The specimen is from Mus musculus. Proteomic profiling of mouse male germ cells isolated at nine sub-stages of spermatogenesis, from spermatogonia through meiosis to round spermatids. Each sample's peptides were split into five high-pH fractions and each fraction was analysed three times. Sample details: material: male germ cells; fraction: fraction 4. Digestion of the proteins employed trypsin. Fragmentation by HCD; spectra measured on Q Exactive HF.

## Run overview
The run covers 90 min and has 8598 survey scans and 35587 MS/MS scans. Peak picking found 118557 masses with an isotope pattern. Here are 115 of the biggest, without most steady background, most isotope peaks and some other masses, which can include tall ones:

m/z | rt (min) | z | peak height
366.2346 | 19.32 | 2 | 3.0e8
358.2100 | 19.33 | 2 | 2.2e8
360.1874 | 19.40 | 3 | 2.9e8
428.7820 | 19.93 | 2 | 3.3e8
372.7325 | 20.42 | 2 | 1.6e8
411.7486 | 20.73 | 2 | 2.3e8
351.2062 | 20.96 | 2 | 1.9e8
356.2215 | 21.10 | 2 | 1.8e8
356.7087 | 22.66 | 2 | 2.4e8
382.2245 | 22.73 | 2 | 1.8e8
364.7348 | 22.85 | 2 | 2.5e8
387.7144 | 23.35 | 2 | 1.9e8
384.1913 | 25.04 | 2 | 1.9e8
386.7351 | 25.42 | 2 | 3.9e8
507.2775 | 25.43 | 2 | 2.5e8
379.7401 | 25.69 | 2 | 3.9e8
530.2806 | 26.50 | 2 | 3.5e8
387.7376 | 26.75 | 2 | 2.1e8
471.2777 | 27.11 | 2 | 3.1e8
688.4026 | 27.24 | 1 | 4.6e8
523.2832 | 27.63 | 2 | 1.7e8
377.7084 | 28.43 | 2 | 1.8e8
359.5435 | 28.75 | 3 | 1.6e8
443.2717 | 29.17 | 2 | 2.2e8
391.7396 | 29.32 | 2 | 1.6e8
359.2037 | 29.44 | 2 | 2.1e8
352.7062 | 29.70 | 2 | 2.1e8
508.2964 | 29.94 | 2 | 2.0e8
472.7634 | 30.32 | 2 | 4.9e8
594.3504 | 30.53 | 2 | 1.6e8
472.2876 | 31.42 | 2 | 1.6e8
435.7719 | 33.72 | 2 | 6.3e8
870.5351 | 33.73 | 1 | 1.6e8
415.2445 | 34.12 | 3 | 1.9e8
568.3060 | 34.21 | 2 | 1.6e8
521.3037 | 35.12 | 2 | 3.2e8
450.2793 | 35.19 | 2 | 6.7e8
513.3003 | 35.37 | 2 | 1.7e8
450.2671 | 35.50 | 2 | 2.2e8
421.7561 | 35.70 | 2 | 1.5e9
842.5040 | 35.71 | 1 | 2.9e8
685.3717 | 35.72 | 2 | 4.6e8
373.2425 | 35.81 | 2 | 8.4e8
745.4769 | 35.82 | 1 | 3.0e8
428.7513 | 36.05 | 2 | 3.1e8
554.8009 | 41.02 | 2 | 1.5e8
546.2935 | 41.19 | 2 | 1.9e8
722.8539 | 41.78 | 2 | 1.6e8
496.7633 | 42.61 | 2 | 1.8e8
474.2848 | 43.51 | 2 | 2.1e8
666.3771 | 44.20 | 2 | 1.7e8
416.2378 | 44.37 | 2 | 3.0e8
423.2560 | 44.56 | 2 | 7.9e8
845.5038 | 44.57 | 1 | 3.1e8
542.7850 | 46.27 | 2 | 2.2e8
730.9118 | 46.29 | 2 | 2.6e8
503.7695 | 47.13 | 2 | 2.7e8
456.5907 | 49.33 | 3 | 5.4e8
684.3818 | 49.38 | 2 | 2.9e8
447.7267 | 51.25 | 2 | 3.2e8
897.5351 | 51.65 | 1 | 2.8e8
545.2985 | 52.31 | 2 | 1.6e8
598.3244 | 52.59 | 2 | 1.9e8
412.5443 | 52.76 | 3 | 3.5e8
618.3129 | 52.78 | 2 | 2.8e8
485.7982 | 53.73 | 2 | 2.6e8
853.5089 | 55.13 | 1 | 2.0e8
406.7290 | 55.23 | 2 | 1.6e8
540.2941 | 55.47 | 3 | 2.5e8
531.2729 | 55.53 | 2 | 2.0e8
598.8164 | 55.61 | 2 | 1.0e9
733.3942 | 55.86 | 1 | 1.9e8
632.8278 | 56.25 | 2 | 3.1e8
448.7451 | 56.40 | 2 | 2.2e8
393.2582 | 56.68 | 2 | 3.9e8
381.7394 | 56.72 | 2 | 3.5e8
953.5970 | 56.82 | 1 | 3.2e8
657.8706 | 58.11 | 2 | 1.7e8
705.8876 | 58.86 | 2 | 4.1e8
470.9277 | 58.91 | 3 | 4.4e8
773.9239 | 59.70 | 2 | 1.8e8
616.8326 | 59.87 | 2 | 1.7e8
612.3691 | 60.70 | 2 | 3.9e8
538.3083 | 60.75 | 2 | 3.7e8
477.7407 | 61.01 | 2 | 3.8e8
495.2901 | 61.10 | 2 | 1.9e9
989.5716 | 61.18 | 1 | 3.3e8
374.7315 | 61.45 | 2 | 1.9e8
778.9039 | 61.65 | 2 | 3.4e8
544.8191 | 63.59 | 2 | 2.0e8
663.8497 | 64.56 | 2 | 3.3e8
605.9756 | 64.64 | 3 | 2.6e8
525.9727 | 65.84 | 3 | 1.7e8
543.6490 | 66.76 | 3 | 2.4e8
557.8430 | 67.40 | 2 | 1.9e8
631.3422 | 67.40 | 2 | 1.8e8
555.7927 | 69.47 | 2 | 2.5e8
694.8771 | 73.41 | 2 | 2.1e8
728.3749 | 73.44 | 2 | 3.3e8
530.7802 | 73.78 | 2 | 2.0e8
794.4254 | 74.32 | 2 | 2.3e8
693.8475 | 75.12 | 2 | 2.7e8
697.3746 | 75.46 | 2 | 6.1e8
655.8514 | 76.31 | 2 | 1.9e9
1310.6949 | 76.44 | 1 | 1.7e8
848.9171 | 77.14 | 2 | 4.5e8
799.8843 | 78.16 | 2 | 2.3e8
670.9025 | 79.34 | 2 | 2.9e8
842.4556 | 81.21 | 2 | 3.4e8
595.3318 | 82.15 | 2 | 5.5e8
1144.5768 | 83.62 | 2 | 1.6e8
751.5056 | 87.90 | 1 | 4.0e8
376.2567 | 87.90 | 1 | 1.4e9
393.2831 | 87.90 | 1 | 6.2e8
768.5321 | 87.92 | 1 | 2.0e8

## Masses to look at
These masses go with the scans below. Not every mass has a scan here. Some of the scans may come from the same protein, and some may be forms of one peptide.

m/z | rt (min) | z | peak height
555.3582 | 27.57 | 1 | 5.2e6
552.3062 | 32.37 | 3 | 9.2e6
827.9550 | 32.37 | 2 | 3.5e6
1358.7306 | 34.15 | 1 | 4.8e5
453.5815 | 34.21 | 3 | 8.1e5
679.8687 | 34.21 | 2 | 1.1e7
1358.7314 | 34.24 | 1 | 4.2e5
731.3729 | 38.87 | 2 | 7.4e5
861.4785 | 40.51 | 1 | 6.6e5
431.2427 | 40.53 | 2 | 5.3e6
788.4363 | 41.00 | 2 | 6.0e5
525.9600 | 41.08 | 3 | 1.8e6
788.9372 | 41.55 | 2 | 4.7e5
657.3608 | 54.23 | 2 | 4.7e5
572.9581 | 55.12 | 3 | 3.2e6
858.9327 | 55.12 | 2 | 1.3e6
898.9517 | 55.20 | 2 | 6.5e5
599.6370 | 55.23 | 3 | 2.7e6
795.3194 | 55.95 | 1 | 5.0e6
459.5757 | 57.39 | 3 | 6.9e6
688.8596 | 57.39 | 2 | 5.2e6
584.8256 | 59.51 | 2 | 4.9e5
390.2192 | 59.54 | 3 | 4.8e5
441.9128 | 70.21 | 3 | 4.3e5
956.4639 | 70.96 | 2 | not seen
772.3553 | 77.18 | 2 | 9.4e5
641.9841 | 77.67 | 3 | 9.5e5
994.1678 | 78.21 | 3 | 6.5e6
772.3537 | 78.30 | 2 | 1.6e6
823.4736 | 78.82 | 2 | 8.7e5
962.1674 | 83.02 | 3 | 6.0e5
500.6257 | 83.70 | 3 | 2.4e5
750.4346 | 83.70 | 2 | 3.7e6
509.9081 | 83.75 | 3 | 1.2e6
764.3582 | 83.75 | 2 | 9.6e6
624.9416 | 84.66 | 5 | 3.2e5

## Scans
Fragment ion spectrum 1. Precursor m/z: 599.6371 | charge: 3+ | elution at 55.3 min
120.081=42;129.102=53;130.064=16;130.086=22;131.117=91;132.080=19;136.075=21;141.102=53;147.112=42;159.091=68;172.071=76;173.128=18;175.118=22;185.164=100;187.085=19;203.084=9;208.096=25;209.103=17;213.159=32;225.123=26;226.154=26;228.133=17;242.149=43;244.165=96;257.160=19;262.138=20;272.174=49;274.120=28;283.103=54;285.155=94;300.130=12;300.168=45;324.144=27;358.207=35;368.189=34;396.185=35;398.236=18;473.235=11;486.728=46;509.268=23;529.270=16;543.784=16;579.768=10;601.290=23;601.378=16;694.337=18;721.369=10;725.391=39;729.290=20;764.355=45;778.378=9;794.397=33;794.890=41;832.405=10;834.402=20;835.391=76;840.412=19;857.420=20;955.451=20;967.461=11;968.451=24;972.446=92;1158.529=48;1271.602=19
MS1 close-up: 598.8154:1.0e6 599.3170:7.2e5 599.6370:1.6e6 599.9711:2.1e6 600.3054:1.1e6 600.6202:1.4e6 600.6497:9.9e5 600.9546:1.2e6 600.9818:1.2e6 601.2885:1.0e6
Peak assignments: 129.102 [y_1-H2O], 130.086 [y_1-NH3], 136.075 [Imm-Y], 147.112 [y_1], 159.091 [Imm-W], 225.123 [b_2-NH3], 226.154 [y_2-H2O], 242.149 [b_2], 244.165 [y_2], 285.155 [int. GNL], 300.130 [int. QGN], 358.207 [y_3], 396.185 [b_4-NH3], 398.236 [int. GNLL], 473.235 [y_4], 486.728 [y_8++], 509.268 [b_5-NH3], 579.768 [y_9++], 601.290 [y_5], 764.355 [y_6], 778.378 [y_13++], 835.391 [y_7], 972.446 [y_8], 1158.529 [y_9], 1271.602 [y_10]
Match: IQGNLLWHAYQDNPK 0.99

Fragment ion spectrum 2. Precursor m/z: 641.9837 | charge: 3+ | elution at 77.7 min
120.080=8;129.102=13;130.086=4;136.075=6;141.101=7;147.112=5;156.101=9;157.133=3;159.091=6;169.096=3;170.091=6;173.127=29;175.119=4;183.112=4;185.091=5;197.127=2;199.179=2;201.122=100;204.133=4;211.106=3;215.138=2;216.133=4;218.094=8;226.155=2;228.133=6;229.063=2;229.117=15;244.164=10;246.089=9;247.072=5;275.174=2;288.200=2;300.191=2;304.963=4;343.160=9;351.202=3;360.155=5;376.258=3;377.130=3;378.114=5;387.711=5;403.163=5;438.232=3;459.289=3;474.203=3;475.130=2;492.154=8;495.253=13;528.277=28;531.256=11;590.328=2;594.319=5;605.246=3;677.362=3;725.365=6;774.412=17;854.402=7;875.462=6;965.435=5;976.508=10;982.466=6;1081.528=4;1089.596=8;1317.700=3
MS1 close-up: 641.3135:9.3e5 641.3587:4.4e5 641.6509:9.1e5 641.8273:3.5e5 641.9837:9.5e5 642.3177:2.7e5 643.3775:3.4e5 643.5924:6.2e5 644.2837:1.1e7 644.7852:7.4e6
Peak assignments: 129.102 [y_1-H2O], 130.086 [y_1-NH3], 147.112 [y_1], 185.091 [int. PS], 197.127 [int. LT-H2O], 201.122 [a_2], 211.106 [b_2-H2O], 215.138 [int. LT], 216.133 [int. SK], 218.094 [int. NM-CO], 226.155 [y_2-H2O], 228.133 [int. IN], 229.117 [b_2], 244.164 [y_2], 246.089 [int. NM], 247.072 [int. MD], 343.160 [b_3], 360.155 [int. MDI], 377.130 [int. NMM], 378.114 [int. MMD], 387.711 [y_7++], 403.163 [int. PSMS], 438.232 [y_8++], 459.289 [y_4], 474.203 [b_4], 492.154 [int. NMMD], 531.256 [int. PSMSK], 590.328 [y_5], 605.246 [b_5], 677.362 [y_6], 774.412 [y_7], 875.462 [y_8], 976.508 [y_9], 1089.596 [y_10], 1317.700 [y_12]
Match: DINMMDILTTPSMSKPK isolated at M+2 0.99

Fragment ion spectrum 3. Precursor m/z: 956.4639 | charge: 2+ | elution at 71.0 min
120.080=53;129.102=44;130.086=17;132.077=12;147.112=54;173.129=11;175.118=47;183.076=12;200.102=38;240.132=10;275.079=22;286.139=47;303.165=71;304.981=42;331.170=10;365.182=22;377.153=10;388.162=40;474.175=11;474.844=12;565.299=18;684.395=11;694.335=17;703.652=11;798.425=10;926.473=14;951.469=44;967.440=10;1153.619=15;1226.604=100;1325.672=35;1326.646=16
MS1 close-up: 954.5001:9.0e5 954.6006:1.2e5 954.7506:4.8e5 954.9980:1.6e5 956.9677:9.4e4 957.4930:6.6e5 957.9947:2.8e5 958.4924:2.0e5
Peak assignments: 120.080 [Imm-F], 129.102 [y_1-H2O], 130.086 [y_1-NH3], 147.112 [y_1], 183.076 [b_2-NH3], 200.102 [b_2], 275.079 [int. NC(+57.02)], 365.182 [y_3], 388.162 [int. NC(+57.02)L], 474.175 [b_4], 565.299 [y_5], 694.335 [y_6], 951.469 [y_9], 1226.604 [y_11], 1325.672 [y_12]
Match: AQNC(+57.02)LVFQGTVESISMK 0.99

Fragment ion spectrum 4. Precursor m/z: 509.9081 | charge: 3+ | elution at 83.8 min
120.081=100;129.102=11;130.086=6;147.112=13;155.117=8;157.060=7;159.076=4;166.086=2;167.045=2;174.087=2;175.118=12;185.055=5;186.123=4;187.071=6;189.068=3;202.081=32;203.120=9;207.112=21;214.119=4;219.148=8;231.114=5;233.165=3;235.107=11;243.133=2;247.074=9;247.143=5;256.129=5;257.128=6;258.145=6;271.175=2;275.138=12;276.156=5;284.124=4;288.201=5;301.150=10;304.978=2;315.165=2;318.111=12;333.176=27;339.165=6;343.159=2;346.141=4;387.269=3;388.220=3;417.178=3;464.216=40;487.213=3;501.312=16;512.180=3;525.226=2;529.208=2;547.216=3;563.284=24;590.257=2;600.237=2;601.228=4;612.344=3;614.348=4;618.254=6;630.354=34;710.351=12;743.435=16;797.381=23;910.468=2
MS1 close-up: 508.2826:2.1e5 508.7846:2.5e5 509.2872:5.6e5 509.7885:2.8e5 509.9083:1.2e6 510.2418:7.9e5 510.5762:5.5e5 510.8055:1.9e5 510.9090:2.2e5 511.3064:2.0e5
Peak assignments: 120.081 [Imm-F], 129.102 [y_1-H2O], 130.086 [y_1-NH3], 147.112 [y_1], 159.076 [int. DA-CO], 174.087 [a_2], 185.055 [b_2-NH3], 186.123 [int. NV-CO], 187.071 [int. DA], 189.068 [int. MG], 202.081 [b_2], 203.120 [int. VM-CO], 207.112 [int. SF-CO], 214.119 [int. NV], 219.148 [int. FV-CO], 231.114 [int. VM], 235.107 [int. SF], 247.074 [int. MD], 247.143 [int. FV], 258.145 [y_2-H2O], 276.156 [y_2], 284.124 [b_3-NH3], 301.150 [b_3], 315.165 [y_3-H2O], 318.111 [int. MDA], 333.176 [y_3], 346.141 [int. VMD], 417.178 [int. VMDA], 464.216 [y_4], 529.208 [b_5-H2O], 547.216 [b_5], 563.284 [y_5], 590.257 [a_6], 600.237 [b_6-H2O], 601.228 [b_6-NH3], 618.254 [b_6], 710.351 [y_6], 797.381 [y_7], 910.468 [y_8]
Match: SNVMDALSFVMGEK 0.99

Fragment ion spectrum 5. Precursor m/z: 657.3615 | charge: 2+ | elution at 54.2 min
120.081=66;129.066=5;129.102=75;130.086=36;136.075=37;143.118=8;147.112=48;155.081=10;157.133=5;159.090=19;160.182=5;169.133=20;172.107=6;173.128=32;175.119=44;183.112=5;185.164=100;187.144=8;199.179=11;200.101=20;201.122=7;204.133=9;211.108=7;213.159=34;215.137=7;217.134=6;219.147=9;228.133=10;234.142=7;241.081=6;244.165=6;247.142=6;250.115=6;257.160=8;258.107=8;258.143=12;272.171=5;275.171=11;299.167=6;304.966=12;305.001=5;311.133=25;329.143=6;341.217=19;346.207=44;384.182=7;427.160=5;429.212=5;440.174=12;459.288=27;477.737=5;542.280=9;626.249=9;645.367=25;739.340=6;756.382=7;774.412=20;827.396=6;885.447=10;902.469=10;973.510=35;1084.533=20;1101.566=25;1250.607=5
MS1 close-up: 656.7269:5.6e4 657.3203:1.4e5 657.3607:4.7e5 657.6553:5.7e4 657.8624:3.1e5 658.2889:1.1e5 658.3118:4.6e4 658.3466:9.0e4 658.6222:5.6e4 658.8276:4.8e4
Peak assignments: 129.102 [y_1-H2O], 130.086 [y_1-NH3], 147.112 [y_1], 159.090 [Imm-W], 172.107 [int. QA-CO], 185.164 [a_2], 200.101 [int. QA], 213.159 [b_2], 228.133 [int. VQ], 257.160 [y_2-H2O], 258.107 [int. QE], 258.143 [y_2-NH3], 275.171 [y_2], 311.133 [int. AQE-H2O], 329.143 [int. AQE], 341.217 [b_3], 346.207 [y_3], 429.212 [int. EWL], 459.288 [y_4], 542.280 [y_9-H2O++], 645.367 [y_5], 774.412 [y_6], 885.447 [y_7-NH3], 902.469 [y_7], 973.510 [y_8], 1084.533 [y_9-NH3], 1101.566 [y_9]
Match: IVQAQEWLAQK 0.99

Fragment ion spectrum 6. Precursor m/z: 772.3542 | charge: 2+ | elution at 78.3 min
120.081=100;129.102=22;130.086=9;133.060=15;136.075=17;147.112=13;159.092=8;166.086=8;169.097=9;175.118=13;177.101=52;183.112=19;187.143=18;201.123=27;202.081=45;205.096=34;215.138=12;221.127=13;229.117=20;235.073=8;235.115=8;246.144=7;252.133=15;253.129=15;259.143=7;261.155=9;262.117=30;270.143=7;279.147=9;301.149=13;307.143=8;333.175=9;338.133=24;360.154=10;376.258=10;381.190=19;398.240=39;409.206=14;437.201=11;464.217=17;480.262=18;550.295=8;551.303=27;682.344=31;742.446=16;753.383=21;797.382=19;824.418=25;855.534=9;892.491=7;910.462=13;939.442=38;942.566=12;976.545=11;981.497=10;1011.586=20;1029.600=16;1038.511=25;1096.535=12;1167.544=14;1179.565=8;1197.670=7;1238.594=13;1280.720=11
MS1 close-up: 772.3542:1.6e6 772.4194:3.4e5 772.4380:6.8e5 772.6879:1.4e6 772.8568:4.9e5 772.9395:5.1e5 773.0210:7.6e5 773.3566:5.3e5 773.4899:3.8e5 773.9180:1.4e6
Compared with scan 4, the neutral mass is about 15.99 Da heavier. Shared peaks include scan 4's b_2, b_3, y_1, y_3, y_4, y_7 and y_8.
Peak assignments: 120.081 [Imm-F], 129.102 [y_1-H2O], 130.086 [y_1-NH3], 147.112 [y_1], 202.081 [b_2], 301.149 [b_3], 333.175 [y_3], 464.217 [y_4], 797.382 [y_7], 910.462 [y_8], 981.497 [y_9], 1096.535 [y_10], 1179.565 [y_11-CH4SO]
Match: SNVM(+15.99)DALSFVMGEK 0.99

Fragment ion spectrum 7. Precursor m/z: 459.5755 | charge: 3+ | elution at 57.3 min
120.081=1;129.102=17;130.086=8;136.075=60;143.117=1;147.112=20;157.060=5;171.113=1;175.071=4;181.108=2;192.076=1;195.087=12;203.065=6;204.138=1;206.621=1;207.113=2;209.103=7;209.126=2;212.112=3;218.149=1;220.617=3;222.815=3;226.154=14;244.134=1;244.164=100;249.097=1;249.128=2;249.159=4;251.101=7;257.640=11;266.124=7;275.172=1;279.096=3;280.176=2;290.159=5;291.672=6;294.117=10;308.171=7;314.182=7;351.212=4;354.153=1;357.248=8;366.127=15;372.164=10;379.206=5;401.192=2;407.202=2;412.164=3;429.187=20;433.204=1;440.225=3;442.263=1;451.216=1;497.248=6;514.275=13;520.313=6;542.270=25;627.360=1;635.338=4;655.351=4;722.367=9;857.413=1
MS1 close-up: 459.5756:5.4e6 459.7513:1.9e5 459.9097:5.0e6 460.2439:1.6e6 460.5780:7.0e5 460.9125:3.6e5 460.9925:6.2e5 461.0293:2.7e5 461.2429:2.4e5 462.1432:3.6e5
Peak assignments: 129.102 [y_1-H2O], 130.086 [y_1-NH3], 136.075 [Imm-Y], 143.117 [int. GL-CO], 147.112 [y_1], 171.113 [int. GL], 175.071 [int. SD-CO], 181.108 [int. AH-CO], 195.087 [int. HG], 203.065 [int. SD], 207.113 [a_2], 209.103 [int. AH], 226.154 [y_2-H2O], 244.164 [y_2], 251.101 [int. DY-CO], 266.124 [int. AHG], 279.096 [int. DY], 308.171 [int. HGL], 354.153 [b_3-H2O], 357.248 [y_3], 366.127 [int. SDY], 372.164 [b_3], 379.206 [int. AHGL], 401.192 [a_4], 429.187 [b_4], 514.275 [a_5], 520.313 [y_4], 542.270 [b_5], 627.360 [a_6], 635.338 [y_5], 655.351 [b_6], 722.367 [y_6], 857.413 [b_8]
Match: YAHGLISDYIPK 0.99

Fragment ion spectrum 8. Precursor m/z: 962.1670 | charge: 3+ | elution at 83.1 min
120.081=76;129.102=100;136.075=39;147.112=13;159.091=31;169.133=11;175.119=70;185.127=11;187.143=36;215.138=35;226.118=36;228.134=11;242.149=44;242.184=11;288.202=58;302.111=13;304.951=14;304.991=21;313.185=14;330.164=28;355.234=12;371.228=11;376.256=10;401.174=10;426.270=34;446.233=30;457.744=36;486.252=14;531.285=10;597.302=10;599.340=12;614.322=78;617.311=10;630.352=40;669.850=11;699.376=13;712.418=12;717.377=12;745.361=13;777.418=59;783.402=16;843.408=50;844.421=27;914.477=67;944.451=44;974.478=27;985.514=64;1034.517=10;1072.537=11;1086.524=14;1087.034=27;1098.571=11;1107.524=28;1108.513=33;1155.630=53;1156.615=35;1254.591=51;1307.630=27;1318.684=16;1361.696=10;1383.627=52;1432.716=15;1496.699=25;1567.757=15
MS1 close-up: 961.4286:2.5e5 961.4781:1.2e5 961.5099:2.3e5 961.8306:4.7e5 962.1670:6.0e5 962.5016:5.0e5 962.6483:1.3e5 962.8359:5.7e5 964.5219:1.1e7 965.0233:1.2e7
Peak assignments: 120.081 [Imm-F], 136.075 [Imm-Y], 175.119 [y_1], 242.149 [int. GLA], 242.184 [b_2], 288.202 [y_2], 371.228 [b_3], 457.744 [y_7++], 486.252 [b_4], 531.285 [y_4], 599.340 [b_5], 630.352 [y_5], 669.850 [b_12++], 712.418 [b_6], 717.377 [b_13-H2O++], 777.418 [y_6], 783.402 [b_14++], 914.477 [y_7], 974.478 [y_17++], 985.514 [y_8], 1034.517 [y_18-NH3++], 1086.524 [y_19++], 1087.034 [y_19++ iso1], 1155.630 [y_10], 1318.684 [y_11], 1432.716 [y_12]
Match: LKEDLLSHTTAELNYGLAHFVNEIR isolated at M+1 0.99

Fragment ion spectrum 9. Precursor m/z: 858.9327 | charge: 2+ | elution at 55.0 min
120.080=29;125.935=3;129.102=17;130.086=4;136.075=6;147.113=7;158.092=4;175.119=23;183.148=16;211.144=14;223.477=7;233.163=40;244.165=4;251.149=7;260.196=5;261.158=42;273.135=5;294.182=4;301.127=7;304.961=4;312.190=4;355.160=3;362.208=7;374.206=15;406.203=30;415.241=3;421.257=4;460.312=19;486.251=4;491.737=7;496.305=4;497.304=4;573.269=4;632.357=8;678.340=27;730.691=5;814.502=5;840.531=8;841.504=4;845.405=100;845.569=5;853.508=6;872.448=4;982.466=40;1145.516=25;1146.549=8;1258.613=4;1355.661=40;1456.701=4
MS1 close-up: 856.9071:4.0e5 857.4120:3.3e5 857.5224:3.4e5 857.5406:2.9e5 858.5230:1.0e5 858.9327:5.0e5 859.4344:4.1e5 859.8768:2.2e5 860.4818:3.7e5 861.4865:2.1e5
Peak assignments: 120.080 [Imm-F], 136.075 [Imm-Y], 158.092 [y_1-NH3], 175.119 [y_1], 183.148 [int. PI-CO], 211.144 [int. PI], 233.163 [a_2], 261.158 [b_2], 273.135 [int. YH-CO], 294.182 [int. LTP-H2O], 301.127 [int. YH], 312.190 [int. LTP], 362.208 [b_3], 374.206 [int. PIY], 406.203 [y_4], 491.737 [y_9++], 573.269 [y_10++], 678.340 [y_12++], 845.405 [y_8], 982.466 [y_9], 1145.516 [y_10], 1258.613 [y_11], 1355.661 [y_12], 1456.701 [y_13]
Match: FLTPIYHPNIDSSGR 0.99

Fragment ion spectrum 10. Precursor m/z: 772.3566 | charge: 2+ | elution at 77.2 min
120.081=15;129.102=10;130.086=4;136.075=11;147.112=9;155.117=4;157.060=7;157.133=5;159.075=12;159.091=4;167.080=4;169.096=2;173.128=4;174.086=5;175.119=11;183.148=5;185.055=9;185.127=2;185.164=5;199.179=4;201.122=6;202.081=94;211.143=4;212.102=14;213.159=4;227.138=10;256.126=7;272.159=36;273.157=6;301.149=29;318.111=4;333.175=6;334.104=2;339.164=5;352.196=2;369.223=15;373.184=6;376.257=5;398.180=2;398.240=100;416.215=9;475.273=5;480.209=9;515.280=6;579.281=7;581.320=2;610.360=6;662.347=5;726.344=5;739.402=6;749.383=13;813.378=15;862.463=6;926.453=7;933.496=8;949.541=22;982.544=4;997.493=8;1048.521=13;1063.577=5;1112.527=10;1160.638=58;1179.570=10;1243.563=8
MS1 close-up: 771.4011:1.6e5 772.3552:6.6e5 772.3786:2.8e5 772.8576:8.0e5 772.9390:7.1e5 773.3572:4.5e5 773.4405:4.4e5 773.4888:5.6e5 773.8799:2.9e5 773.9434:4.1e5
The same precursor as scan 6. A modification may sit on another residue here, which would move the fragments between the two sites. The peaks in common include that scan's b_2, b_3, y_1 and y_3.
Peak assignments: 120.081 [Imm-F], 129.102 [y_1-H2O], 130.086 [y_1-NH3], 147.112 [y_1], 174.086 [a_2], 185.055 [b_2-NH3], 202.081 [b_2], 273.157 [a_3], 301.149 [b_3], 318.111 [int. MDA], 333.175 [y_3], 334.104 [int. M(+15.99)GE], 480.209 [y_4], 515.280 [y_5-CH4SO], 579.281 [y_5], 662.347 [y_6-CH4SO], 726.344 [y_6], 749.383 [y_7-CH4SO], 813.378 [y_7], 862.463 [y_8-CH4SO], 926.453 [y_8], 933.496 [y_9-CH4SO], 997.493 [y_9], 1048.521 [y_10-CH4SO], 1112.527 [y_10], 1179.570 [y_11-CH4SO], 1243.563 [y_11]
Match: SNVMDALSFVM(+15.99)GEK 0.99
Likely interfering peptide: SALLPNPLELQPPR, charge 2, m/z 772.94; its peaks: 159.075 [b_2], 175.119 [y_1], 272.159 [b_3], 369.223 [y_3], 610.360 [y_5], 739.402 [y_6], 949.541 [y_8], 1063.577 [y_9], 1160.638 [y_10]

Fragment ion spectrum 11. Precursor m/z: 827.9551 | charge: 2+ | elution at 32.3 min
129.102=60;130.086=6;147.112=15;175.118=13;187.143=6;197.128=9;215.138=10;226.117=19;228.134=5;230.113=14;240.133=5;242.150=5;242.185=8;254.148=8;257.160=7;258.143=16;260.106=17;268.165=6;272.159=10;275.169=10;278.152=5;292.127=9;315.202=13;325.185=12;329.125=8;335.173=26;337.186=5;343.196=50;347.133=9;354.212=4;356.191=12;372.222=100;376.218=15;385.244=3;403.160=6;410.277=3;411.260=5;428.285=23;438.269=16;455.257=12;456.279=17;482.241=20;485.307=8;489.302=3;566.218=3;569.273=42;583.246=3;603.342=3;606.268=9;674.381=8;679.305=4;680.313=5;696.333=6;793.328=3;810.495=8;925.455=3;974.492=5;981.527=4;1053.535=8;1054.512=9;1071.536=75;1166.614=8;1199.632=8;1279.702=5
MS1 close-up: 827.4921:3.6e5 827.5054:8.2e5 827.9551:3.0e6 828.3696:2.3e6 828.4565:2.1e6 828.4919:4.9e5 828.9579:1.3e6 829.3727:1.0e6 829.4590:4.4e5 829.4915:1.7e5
Peak assignments: 129.102 [y_1-H2O], 130.086 [y_1-NH3], 147.112 [y_1], 187.143 [a_2], 197.128 [b_2-H2O], 215.138 [b_2], 230.113 [int. TAG], 242.150 [int. AGL], 257.160 [y_2-H2O], 258.143 [y_2-NH3], 268.165 [b_3-H2O], 275.169 [y_2], 315.202 [a_4], 325.185 [b_4-H2O], 343.196 [b_4], 376.218 [y_3], 428.285 [a_5], 438.269 [b_5-H2O], 456.279 [b_5], 489.302 [y_4], 583.246 [int. PGQDAN], 603.342 [y_5], 674.381 [y_6], 974.492 [y_9], 981.527 [b_10], 1053.535 [y_10-H2O], 1054.512 [y_10-NH3], 1071.536 [y_10], 1166.614 [b_12], 1199.632 [y_11], 1279.702 [b_13]
Match: LTAGLKPGQDANLTQK 0.99

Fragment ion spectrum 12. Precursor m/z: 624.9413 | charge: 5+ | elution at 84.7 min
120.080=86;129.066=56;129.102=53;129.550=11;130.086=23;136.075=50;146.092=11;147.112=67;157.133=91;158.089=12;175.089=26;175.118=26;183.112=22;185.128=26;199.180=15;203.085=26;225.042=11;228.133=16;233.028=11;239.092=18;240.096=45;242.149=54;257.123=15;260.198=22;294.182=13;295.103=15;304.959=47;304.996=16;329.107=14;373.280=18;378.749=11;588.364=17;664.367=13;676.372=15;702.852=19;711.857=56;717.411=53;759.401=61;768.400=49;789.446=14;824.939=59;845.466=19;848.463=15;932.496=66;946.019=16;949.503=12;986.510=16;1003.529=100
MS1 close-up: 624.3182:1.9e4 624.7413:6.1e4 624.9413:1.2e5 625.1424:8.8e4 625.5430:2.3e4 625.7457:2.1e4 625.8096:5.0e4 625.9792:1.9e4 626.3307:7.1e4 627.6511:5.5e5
Peak assignments: 129.102 [y_1-H2O], 130.086 [y_1-NH3], 147.112 [y_1], 157.133 [a_2], 185.128 [b_2], 228.133 [int. QV], 242.149 [int. LQ], 257.123 [int. QQ], 260.198 [y_2], 373.280 [y_3], 588.364 [y_5], 702.852 [b_13-H2O++], 711.857 [b_13++], 717.411 [y_6], 759.401 [b_14-H2O++], 768.400 [b_14++], 824.939 [b_15++], 845.466 [y_7], 932.496 [y_8], 986.510 [y_9-NH3], 1003.529 [y_9]
Match: ALQSDKEVEAHLTLLLQQVASQENTLLK isolated at M+1 0.90

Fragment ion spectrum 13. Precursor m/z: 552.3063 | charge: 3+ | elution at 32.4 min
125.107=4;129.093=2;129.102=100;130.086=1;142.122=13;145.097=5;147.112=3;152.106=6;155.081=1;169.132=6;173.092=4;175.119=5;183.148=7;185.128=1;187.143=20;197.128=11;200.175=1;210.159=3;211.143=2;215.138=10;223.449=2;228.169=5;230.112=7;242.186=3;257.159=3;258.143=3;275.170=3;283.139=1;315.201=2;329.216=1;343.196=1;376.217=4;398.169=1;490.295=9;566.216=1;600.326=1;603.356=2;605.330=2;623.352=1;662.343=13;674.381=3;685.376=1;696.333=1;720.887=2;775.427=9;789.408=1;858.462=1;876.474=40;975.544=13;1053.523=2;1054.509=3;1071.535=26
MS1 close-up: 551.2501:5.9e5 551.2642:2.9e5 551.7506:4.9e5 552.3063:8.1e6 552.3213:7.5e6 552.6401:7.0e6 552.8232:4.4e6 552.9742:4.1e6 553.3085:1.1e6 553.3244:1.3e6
Same neutral mass as scan 11, in a different charge state and at about the same time. The peaks in common include that scan's b_2, b_4, y_1, y_2, y_3, y_6 and y_10.
Peak assignments: 129.102 [y_1-H2O], 130.086 [y_1-NH3], 147.112 [y_1], 187.143 [a_2], 197.128 [b_2-H2O], 215.138 [b_2], 230.112 [int. TAG], 257.159 [y_2-H2O], 258.143 [y_2-NH3], 275.170 [y_2], 283.139 [int. PGQ], 315.201 [a_4], 343.196 [b_4], 376.217 [y_3], 600.326 [y_11++], 674.381 [y_6], 685.376 [y_13++], 720.887 [y_14++], 789.408 [y_7], 1053.523 [y_10-H2O], 1054.509 [y_10-NH3], 1071.535 [y_10]
Match: LTAGLKPGQDANLTQK 0.99
Likely interfering peptide: KVTLGDTLTR, charge 2, m/z 552.32; its peaks: 175.119 [y_1], 228.169 [b_2], 329.216 [b_3], 490.295 [y_4], 662.343 [y_6], 775.427 [y_7], 876.474 [y_8], 975.544 [y_9]

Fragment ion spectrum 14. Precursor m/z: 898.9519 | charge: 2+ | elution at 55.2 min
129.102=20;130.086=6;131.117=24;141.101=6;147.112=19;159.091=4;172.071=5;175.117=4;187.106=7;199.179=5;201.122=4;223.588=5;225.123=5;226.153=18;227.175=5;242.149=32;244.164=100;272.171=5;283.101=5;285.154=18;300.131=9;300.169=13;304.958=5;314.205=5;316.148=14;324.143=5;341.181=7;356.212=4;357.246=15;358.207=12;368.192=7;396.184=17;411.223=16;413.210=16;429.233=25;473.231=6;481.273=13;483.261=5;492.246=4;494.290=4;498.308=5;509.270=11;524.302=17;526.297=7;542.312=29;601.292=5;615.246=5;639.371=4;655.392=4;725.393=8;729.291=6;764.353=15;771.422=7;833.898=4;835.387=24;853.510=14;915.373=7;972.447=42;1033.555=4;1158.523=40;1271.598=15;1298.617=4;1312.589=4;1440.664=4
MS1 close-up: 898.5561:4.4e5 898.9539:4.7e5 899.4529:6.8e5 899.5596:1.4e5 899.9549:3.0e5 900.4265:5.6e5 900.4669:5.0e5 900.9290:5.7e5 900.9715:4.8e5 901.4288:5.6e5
Same neutral mass as scan 1, in a different charge state and at about the same time. Recurring here: scan 1's y_3, y_4, y_5, y_6, y_7, y_8, y_9 and y_10.
Peak assignments: 129.102 [y_1-H2O], 130.086 [y_1-NH3], 147.112 [y_1], 159.091 [Imm-W], 172.071 [int. GN], 199.179 [int. LL-CO], 225.123 [b_2-NH3], 226.153 [y_2-H2O], 227.175 [int. LL], 242.149 [b_2], 244.164 [y_2], 285.154 [int. GNL], 300.131 [int. QGN], 300.169 [int. LW], 324.143 [int. WH], 341.181 [y_3-NH3], 358.207 [y_3], 396.184 [b_4-NH3], 413.210 [b_4], 473.231 [y_4], 509.270 [b_5-NH3], 526.297 [b_5], 601.292 [y_5], 639.371 [b_6], 764.353 [y_6], 833.898 [y_14-NH3++], 835.387 [y_7], 972.447 [y_8], 1033.555 [b_9], 1158.523 [y_9], 1271.598 [y_10]
Match: IQGNLLWHAYQDNPK 0.99

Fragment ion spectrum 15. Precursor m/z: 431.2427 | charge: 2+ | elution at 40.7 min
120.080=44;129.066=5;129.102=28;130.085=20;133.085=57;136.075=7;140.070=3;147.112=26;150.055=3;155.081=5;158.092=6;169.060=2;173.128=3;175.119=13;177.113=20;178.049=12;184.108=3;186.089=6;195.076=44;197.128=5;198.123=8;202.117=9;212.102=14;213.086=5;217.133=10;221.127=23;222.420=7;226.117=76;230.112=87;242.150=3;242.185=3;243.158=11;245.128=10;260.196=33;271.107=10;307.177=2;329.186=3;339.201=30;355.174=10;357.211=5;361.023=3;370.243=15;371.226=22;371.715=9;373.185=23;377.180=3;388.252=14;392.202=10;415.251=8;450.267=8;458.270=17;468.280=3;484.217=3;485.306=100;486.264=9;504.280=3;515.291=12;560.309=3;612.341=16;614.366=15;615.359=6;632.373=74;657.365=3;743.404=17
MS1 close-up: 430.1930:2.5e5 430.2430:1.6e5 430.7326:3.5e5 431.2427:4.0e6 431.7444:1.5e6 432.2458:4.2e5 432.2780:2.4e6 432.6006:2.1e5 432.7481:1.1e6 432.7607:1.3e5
Peak assignments: 120.080 [Imm-F], 129.102 [y_1-H2O], 130.085 [y_1-NH3], 147.112 [y_1], 198.123 [int. PQ-CO], 202.117 [a_2], 212.102 [b_2-H2O], 213.086 [b_2-NH3], 217.133 [int. FP-CO], 226.117 [int. PQ], 230.112 [b_2], 242.150 [int. QL], 242.185 [y_2-H2O], 243.158 [y_4++], 245.128 [int. FP], 260.196 [y_2], 339.201 [int. PQL], 370.243 [y_3-H2O], 371.226 [y_3-NH3], 373.185 [int. QFP], 377.180 [b_3], 388.252 [y_3], 468.280 [y_4-NH3], 485.306 [y_4], 632.373 [y_5], 743.404 [y_6-NH3]
Match: TQFPQLK 0.99

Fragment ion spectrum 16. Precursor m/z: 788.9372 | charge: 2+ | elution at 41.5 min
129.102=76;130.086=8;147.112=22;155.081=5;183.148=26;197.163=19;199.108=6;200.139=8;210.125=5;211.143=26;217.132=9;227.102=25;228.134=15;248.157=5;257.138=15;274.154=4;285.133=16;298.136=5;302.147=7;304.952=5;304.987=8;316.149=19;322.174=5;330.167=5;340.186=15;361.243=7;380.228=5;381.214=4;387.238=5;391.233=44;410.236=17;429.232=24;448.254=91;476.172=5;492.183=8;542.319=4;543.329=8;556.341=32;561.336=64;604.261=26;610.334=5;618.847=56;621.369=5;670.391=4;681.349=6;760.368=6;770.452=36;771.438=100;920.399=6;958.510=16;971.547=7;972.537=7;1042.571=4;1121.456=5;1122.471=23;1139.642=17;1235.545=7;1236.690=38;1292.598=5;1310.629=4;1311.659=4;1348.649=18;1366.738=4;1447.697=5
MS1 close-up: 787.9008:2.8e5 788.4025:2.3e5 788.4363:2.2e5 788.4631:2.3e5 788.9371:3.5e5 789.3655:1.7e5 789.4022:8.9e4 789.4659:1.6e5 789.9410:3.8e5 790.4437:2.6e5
Peak assignments: 129.102 [y_1-H2O], 130.086 [y_1-NH3], 147.112 [y_1], 183.148 [a_2], 211.143 [b_2], 322.174 [b_3-H2O], 340.186 [b_3], 410.236 [int. PPSK], 556.341 [y_5], 610.334 [y_12-NH3++], 618.847 [y_12++], 670.391 [y_6], 771.438 [y_7], 971.547 [y_9], 1042.571 [y_10], 1139.642 [y_11], 1236.690 [y_12]
Match: LPEPPASLTNPPSKK isolated at M+1 0.99

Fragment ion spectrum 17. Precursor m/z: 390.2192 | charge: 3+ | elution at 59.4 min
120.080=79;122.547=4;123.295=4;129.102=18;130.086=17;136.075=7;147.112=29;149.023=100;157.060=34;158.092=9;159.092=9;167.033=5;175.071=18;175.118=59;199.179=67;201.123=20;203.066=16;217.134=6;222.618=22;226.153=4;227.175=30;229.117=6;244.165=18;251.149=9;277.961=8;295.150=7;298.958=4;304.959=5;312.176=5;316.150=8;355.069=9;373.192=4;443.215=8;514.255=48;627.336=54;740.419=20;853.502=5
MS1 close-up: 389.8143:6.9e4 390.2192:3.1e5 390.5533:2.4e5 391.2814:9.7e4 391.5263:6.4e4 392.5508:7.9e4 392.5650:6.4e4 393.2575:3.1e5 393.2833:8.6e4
Peak assignments: 158.092 [y_1-NH3], 175.071 [a_2], 175.118 [y_1], 203.066 [b_2], 295.150 [y_2-NH3], 312.176 [y_2], 316.150 [b_3], 443.215 [y_3], 514.255 [y_4], 627.336 [y_5], 740.419 [y_6], 853.502 [y_7]
Match: SDIIILAMHR 0.99

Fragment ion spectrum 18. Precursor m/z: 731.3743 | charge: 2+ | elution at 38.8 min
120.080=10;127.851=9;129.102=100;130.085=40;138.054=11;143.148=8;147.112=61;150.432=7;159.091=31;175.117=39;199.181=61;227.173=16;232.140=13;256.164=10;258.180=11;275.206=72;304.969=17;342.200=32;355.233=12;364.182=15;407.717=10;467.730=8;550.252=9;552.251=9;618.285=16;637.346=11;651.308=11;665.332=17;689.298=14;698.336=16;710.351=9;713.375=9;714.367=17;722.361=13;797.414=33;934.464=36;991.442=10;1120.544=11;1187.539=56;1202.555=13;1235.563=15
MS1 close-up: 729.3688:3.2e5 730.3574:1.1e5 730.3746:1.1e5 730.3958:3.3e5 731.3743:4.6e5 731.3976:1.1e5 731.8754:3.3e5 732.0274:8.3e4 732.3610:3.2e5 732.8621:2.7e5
Peak assignments: 129.102 [y_1-H2O], 130.085 [y_1-NH3], 147.112 [y_1], 159.091 [Imm-W], 199.181 [a_2], 227.173 [b_2], 258.180 [y_2-NH3], 275.206 [y_2], 342.200 [b_3], 467.730 [y_8++], 552.251 [y_9-NH3++], 618.285 [y_10++], 665.332 [b_5], 698.336 [y_6], 722.361 [parent-H2O++], 797.414 [y_7], 934.464 [y_8], 1120.544 [y_9], 1187.539 [b_10], 1235.563 [y_10]
Match: ILDWHVANTDKK and a sodium ion in place of a proton (+21.982 Da), position not fixed by the fragments 0.90

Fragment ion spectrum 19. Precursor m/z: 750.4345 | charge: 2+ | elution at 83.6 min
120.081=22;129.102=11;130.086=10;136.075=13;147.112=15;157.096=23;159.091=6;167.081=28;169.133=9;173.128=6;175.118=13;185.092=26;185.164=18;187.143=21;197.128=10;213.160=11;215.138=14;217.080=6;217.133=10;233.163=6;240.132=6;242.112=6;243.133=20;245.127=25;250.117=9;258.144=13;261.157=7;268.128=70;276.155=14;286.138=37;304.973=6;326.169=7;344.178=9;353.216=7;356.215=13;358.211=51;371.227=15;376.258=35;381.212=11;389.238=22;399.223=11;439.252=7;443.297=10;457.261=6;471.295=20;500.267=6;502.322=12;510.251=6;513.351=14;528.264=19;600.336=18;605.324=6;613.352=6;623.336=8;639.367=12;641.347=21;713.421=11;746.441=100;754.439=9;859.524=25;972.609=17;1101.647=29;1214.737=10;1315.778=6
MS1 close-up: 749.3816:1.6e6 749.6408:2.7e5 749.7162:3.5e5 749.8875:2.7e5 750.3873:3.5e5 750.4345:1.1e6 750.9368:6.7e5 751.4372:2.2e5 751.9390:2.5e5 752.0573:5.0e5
Peak assignments: 120.081 [Imm-F], 129.102 [y_1-H2O], 130.086 [y_1-NH3], 147.112 [y_1], 157.096 [a_2], 167.081 [b_2-H2O], 185.092 [b_2], 187.143 [int. TI-CO], 197.128 [int. TI-H2O], 215.138 [int. TI], 217.133 [int. PF-CO], 233.163 [int. FI-CO], 243.133 [int. IE], 245.127 [int. PF], 258.144 [a_3], 261.157 [int. FI], 268.128 [b_3-H2O], 276.155 [y_2], 286.138 [b_3], 326.169 [int. TIE-H2O], 344.178 [int. TIE], 356.215 [int. IEL], 358.211 [int. IPF], 371.227 [y_3-H2O], 381.212 [b_4-H2O], 389.238 [y_3], 399.223 [b_4], 457.261 [int. TIEL], 471.295 [int. LIPF], 500.267 [a_5], 502.322 [y_4], 510.251 [b_5-H2O], 528.264 [b_5], 600.336 [int. PFIIE], 613.352 [a_6], 623.336 [b_6-H2O], 641.347 [b_6], 746.441 [y_6], 859.524 [y_7], 972.609 [y_8], 1101.647 [y_9], 1214.737 [y_10], 1315.778 [y_11]
Match: PSTIELIPFIIEK 0.99

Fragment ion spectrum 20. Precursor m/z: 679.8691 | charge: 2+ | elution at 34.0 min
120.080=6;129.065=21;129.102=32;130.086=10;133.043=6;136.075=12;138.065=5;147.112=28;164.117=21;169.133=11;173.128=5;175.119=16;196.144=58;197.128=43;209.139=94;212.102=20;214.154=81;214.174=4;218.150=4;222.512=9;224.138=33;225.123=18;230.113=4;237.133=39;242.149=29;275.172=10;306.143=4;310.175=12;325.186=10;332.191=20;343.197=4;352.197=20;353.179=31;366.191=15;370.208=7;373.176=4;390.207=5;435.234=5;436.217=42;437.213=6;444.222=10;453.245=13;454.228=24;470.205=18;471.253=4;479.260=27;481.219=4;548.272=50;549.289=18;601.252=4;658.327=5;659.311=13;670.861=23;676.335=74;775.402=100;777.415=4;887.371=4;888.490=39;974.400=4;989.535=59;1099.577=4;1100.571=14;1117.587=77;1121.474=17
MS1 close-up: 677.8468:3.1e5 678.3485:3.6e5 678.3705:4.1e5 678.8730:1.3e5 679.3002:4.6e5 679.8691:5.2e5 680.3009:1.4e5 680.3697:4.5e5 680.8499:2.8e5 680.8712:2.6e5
Peak assignments: 175.119 [y_1], 212.102 [int. QT-H2O], 214.154 [a_2], 224.138 [b_2-H2O], 225.123 [b_2-NH3], 230.113 [int. QT], 242.149 [b_2], 325.186 [int. IQT-H2O], 343.197 [int. IQT], 352.197 [b_3-H2O], 353.179 [b_3-NH3], 370.208 [b_3], 373.176 [y_3-NH3], 390.207 [y_3], 453.245 [b_4-H2O], 454.228 [b_4-NH3], 471.253 [b_4], 548.272 [y_5], 658.327 [y_6-H2O], 659.311 [y_6-NH3], 670.861 [parent-H2O++], 676.335 [y_6], 775.402 [y_7], 888.490 [y_8], 989.535 [y_9], 1099.577 [y_10-H2O], 1100.571 [y_10-NH3], 1117.587 [y_10]
Match: QIQTLVQGTNTR 0.99

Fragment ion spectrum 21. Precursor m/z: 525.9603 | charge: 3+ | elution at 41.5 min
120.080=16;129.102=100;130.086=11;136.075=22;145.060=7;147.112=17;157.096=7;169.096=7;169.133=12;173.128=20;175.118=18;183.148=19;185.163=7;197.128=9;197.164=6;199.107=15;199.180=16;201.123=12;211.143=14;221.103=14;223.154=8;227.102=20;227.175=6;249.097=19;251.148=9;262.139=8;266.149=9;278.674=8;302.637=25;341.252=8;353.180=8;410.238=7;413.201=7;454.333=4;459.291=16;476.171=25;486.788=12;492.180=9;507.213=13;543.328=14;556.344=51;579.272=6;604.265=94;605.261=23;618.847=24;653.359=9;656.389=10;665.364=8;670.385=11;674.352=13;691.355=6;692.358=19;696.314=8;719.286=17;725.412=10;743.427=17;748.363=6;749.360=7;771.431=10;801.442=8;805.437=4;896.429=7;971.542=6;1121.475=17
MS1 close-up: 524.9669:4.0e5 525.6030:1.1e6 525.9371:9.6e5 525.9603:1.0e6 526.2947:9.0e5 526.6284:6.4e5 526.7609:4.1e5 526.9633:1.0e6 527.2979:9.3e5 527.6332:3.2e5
Peak assignments: 129.102 [y_1-H2O], 130.086 [y_1-NH3], 147.112 [y_1], 183.148 [a_2], 211.143 [b_2], 266.149 [int. PPA], 278.674 [y_5++], 353.180 [int. PPAS], 410.238 [int. PPSK], 459.291 [y_4], 556.344 [y_5], 579.272 [int. PEPPAS], 618.847 [y_12++], 653.359 [y_6-NH3], 670.385 [y_6], 674.352 [b_7-H2O], 692.358 [b_7], 771.431 [y_7], 805.437 [b_8], 971.542 [y_9]
Match: LPEPPASLTNPPSKK 0.99

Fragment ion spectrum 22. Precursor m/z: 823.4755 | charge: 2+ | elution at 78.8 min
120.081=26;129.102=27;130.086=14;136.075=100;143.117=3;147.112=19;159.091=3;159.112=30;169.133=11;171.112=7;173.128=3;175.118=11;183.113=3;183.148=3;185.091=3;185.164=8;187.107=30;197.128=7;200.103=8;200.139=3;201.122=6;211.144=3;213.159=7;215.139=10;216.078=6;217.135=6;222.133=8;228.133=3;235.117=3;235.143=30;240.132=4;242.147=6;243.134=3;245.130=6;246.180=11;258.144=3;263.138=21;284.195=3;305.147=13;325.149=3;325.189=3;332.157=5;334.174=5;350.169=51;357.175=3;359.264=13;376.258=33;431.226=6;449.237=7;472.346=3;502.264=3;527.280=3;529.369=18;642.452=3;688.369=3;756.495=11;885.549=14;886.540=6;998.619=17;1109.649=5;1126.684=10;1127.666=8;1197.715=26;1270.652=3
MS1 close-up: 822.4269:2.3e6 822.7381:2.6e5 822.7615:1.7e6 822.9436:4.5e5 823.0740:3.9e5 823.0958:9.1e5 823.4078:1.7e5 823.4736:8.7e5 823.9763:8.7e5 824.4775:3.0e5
Peak assignments: 129.102 [y_1-H2O], 130.086 [y_1-NH3], 136.075 [Imm-Y], 143.117 [int. VA-CO], 147.112 [y_1], 159.112 [a_2], 171.112 [int. VA], 185.164 [int. IV-CO], 187.107 [b_2], 200.103 [int. AQ], 200.139 [int. NI-CO], 213.159 [int. IV], 215.139 [int. LE-CO], 228.133 [int. NI], 235.143 [int. VY-CO], 242.147 [int. QL], 243.134 [int. LE], 246.180 [y_2], 263.138 [int. VY], 284.195 [int. IGI], 332.157 [b_3-H2O], 334.174 [int. YVA], 350.169 [b_3], 357.175 [int. LEN], 359.264 [y_3], 431.226 [b_4-H2O], 449.237 [b_4], 472.346 [y_4], 502.264 [b_5-H2O], 529.369 [y_5], 642.452 [y_6], 756.495 [y_7], 998.619 [y_9], 1109.649 [y_10-NH3], 1126.684 [y_10], 1197.715 [y_11], 1270.652 [b_12-NH3]
Match: SVYVAQLENIGIIVK 0.99

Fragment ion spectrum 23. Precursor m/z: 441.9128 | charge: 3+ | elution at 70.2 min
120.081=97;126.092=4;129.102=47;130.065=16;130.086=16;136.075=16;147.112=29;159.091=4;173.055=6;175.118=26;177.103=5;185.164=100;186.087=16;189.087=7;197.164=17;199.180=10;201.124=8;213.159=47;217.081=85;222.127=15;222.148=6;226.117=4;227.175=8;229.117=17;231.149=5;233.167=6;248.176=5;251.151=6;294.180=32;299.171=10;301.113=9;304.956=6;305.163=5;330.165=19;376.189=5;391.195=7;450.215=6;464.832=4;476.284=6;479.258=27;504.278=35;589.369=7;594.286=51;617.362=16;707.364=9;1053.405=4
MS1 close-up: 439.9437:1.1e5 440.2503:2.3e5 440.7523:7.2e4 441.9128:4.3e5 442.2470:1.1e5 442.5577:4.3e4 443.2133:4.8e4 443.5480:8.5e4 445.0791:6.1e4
Peak assignments: 120.081 [Imm-F], 129.102 [y_1-H2O], 130.086 [y_1-NH3], 147.112 [y_1], 248.176 [a_2], 294.180 [y_2], 301.113 [int. DGQ], 391.195 [b_3], 476.284 [a_4], 479.258 [y_4], 504.278 [b_4], 589.369 [a_5], 594.286 [y_5], 617.362 [b_5], 707.364 [y_6]
Match: KFDLLLDGQFK 0.99

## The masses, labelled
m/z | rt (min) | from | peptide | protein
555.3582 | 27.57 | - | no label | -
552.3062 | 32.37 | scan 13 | LTAGLKPGQDANLTQK | Trappc11
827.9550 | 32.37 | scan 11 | LTAGLKPGQDANLTQK | Trappc11
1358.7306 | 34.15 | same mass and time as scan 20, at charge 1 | QIQTLVQGTNTR | Smc1b
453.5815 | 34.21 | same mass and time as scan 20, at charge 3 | QIQTLVQGTNTR | Smc1b
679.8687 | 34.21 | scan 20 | QIQTLVQGTNTR | Smc1b
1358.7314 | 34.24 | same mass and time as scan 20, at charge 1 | QIQTLVQGTNTR | Smc1b
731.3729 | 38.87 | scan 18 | ILDWHVANTDKK with a sodium ion in place of a proton (+21.982 Da); the site is not settled | Taldo1
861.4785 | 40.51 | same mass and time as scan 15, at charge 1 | TQFPQLK | Smc1b
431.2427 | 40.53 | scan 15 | TQFPQLK | Smc1b
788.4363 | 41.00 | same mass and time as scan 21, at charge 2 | LPEPPASLTNPPSKK | Rnaseh2b
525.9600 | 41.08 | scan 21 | LPEPPASLTNPPSKK | Rnaseh2b
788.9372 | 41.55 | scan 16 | LPEPPASLTNPPSKK isolated at M+1 | Rnaseh2b
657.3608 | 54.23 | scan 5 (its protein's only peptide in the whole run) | IVQAQEWLAQK | Lztr1 (rests on one peptide)
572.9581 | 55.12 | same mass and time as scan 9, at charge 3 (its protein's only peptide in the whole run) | FLTPIYHPNIDSSGR | Ube2t (rests on one peptide)
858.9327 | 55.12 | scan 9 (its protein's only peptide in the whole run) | FLTPIYHPNIDSSGR | Ube2t (rests on one peptide)
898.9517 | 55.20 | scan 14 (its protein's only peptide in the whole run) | IQGNLLWHAYQDNPK | Haus5 (rests on one peptide)
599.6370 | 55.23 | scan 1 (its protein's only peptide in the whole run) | IQGNLLWHAYQDNPK | Haus5 (rests on one peptide)
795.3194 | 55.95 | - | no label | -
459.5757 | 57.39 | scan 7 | YAHGLISDYIPK | Rnaseh2b
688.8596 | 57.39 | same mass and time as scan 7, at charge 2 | YAHGLISDYIPK | Rnaseh2b
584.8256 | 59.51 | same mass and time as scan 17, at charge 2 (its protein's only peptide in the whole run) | SDIIILAMHR | Steap4 (rests on one peptide)
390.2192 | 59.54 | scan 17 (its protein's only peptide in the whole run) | SDIIILAMHR | Steap4 (rests on one peptide)
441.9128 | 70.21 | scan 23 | KFDLLLDGQFK | Lipt1
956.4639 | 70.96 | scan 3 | AQNC(+57.02)LVFQGTVESISMK | Smc1b
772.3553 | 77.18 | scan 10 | SNVMDALSFVM(+15.99)GEK | Smc1b
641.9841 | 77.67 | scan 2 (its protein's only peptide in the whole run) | DINMMDILTTPSMSKPK isolated at M+2 | Mastl (rests on one peptide)
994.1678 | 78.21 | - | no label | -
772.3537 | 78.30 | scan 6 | SNVM(+15.99)DALSFVMGEK | Smc1b
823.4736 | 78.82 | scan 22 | SVYVAQLENIGIIVK | Smc1b
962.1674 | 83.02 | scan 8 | LKEDLLSHTTAELNYGLAHFVNEIR isolated at M+1 | Zmym2
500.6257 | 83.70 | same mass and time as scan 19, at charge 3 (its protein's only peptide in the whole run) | PSTIELIPFIIEK | Hacl1 (rests on one peptide)
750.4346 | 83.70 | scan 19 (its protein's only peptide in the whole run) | PSTIELIPFIIEK | Hacl1 (rests on one peptide)
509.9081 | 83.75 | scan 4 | SNVMDALSFVMGEK | Smc1b
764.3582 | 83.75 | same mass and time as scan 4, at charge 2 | SNVMDALSFVMGEK | Smc1b
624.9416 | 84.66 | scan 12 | ALQSDKEVEAHLTLLLQQVASQENTLLK isolated at M+1 | Smc1b

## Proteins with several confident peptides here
- Scans 3, 4, 6, 10, 12, 15, 20 and 22: 6 peptides of Structural maintenance of chromosomes protein 1B (Smc1b, Q920F6). These scans cover residues 39-52, 115-146, 600-606, 700-711 and 987-1014 of its 1248 residues.
- Scans 7, 16 and 21: 2 peptides of Ribonuclease H2 subunit B (Rnaseh2b, Q80ZV0). These scans cover residues 208-219 and 231-245 of its 308 residues.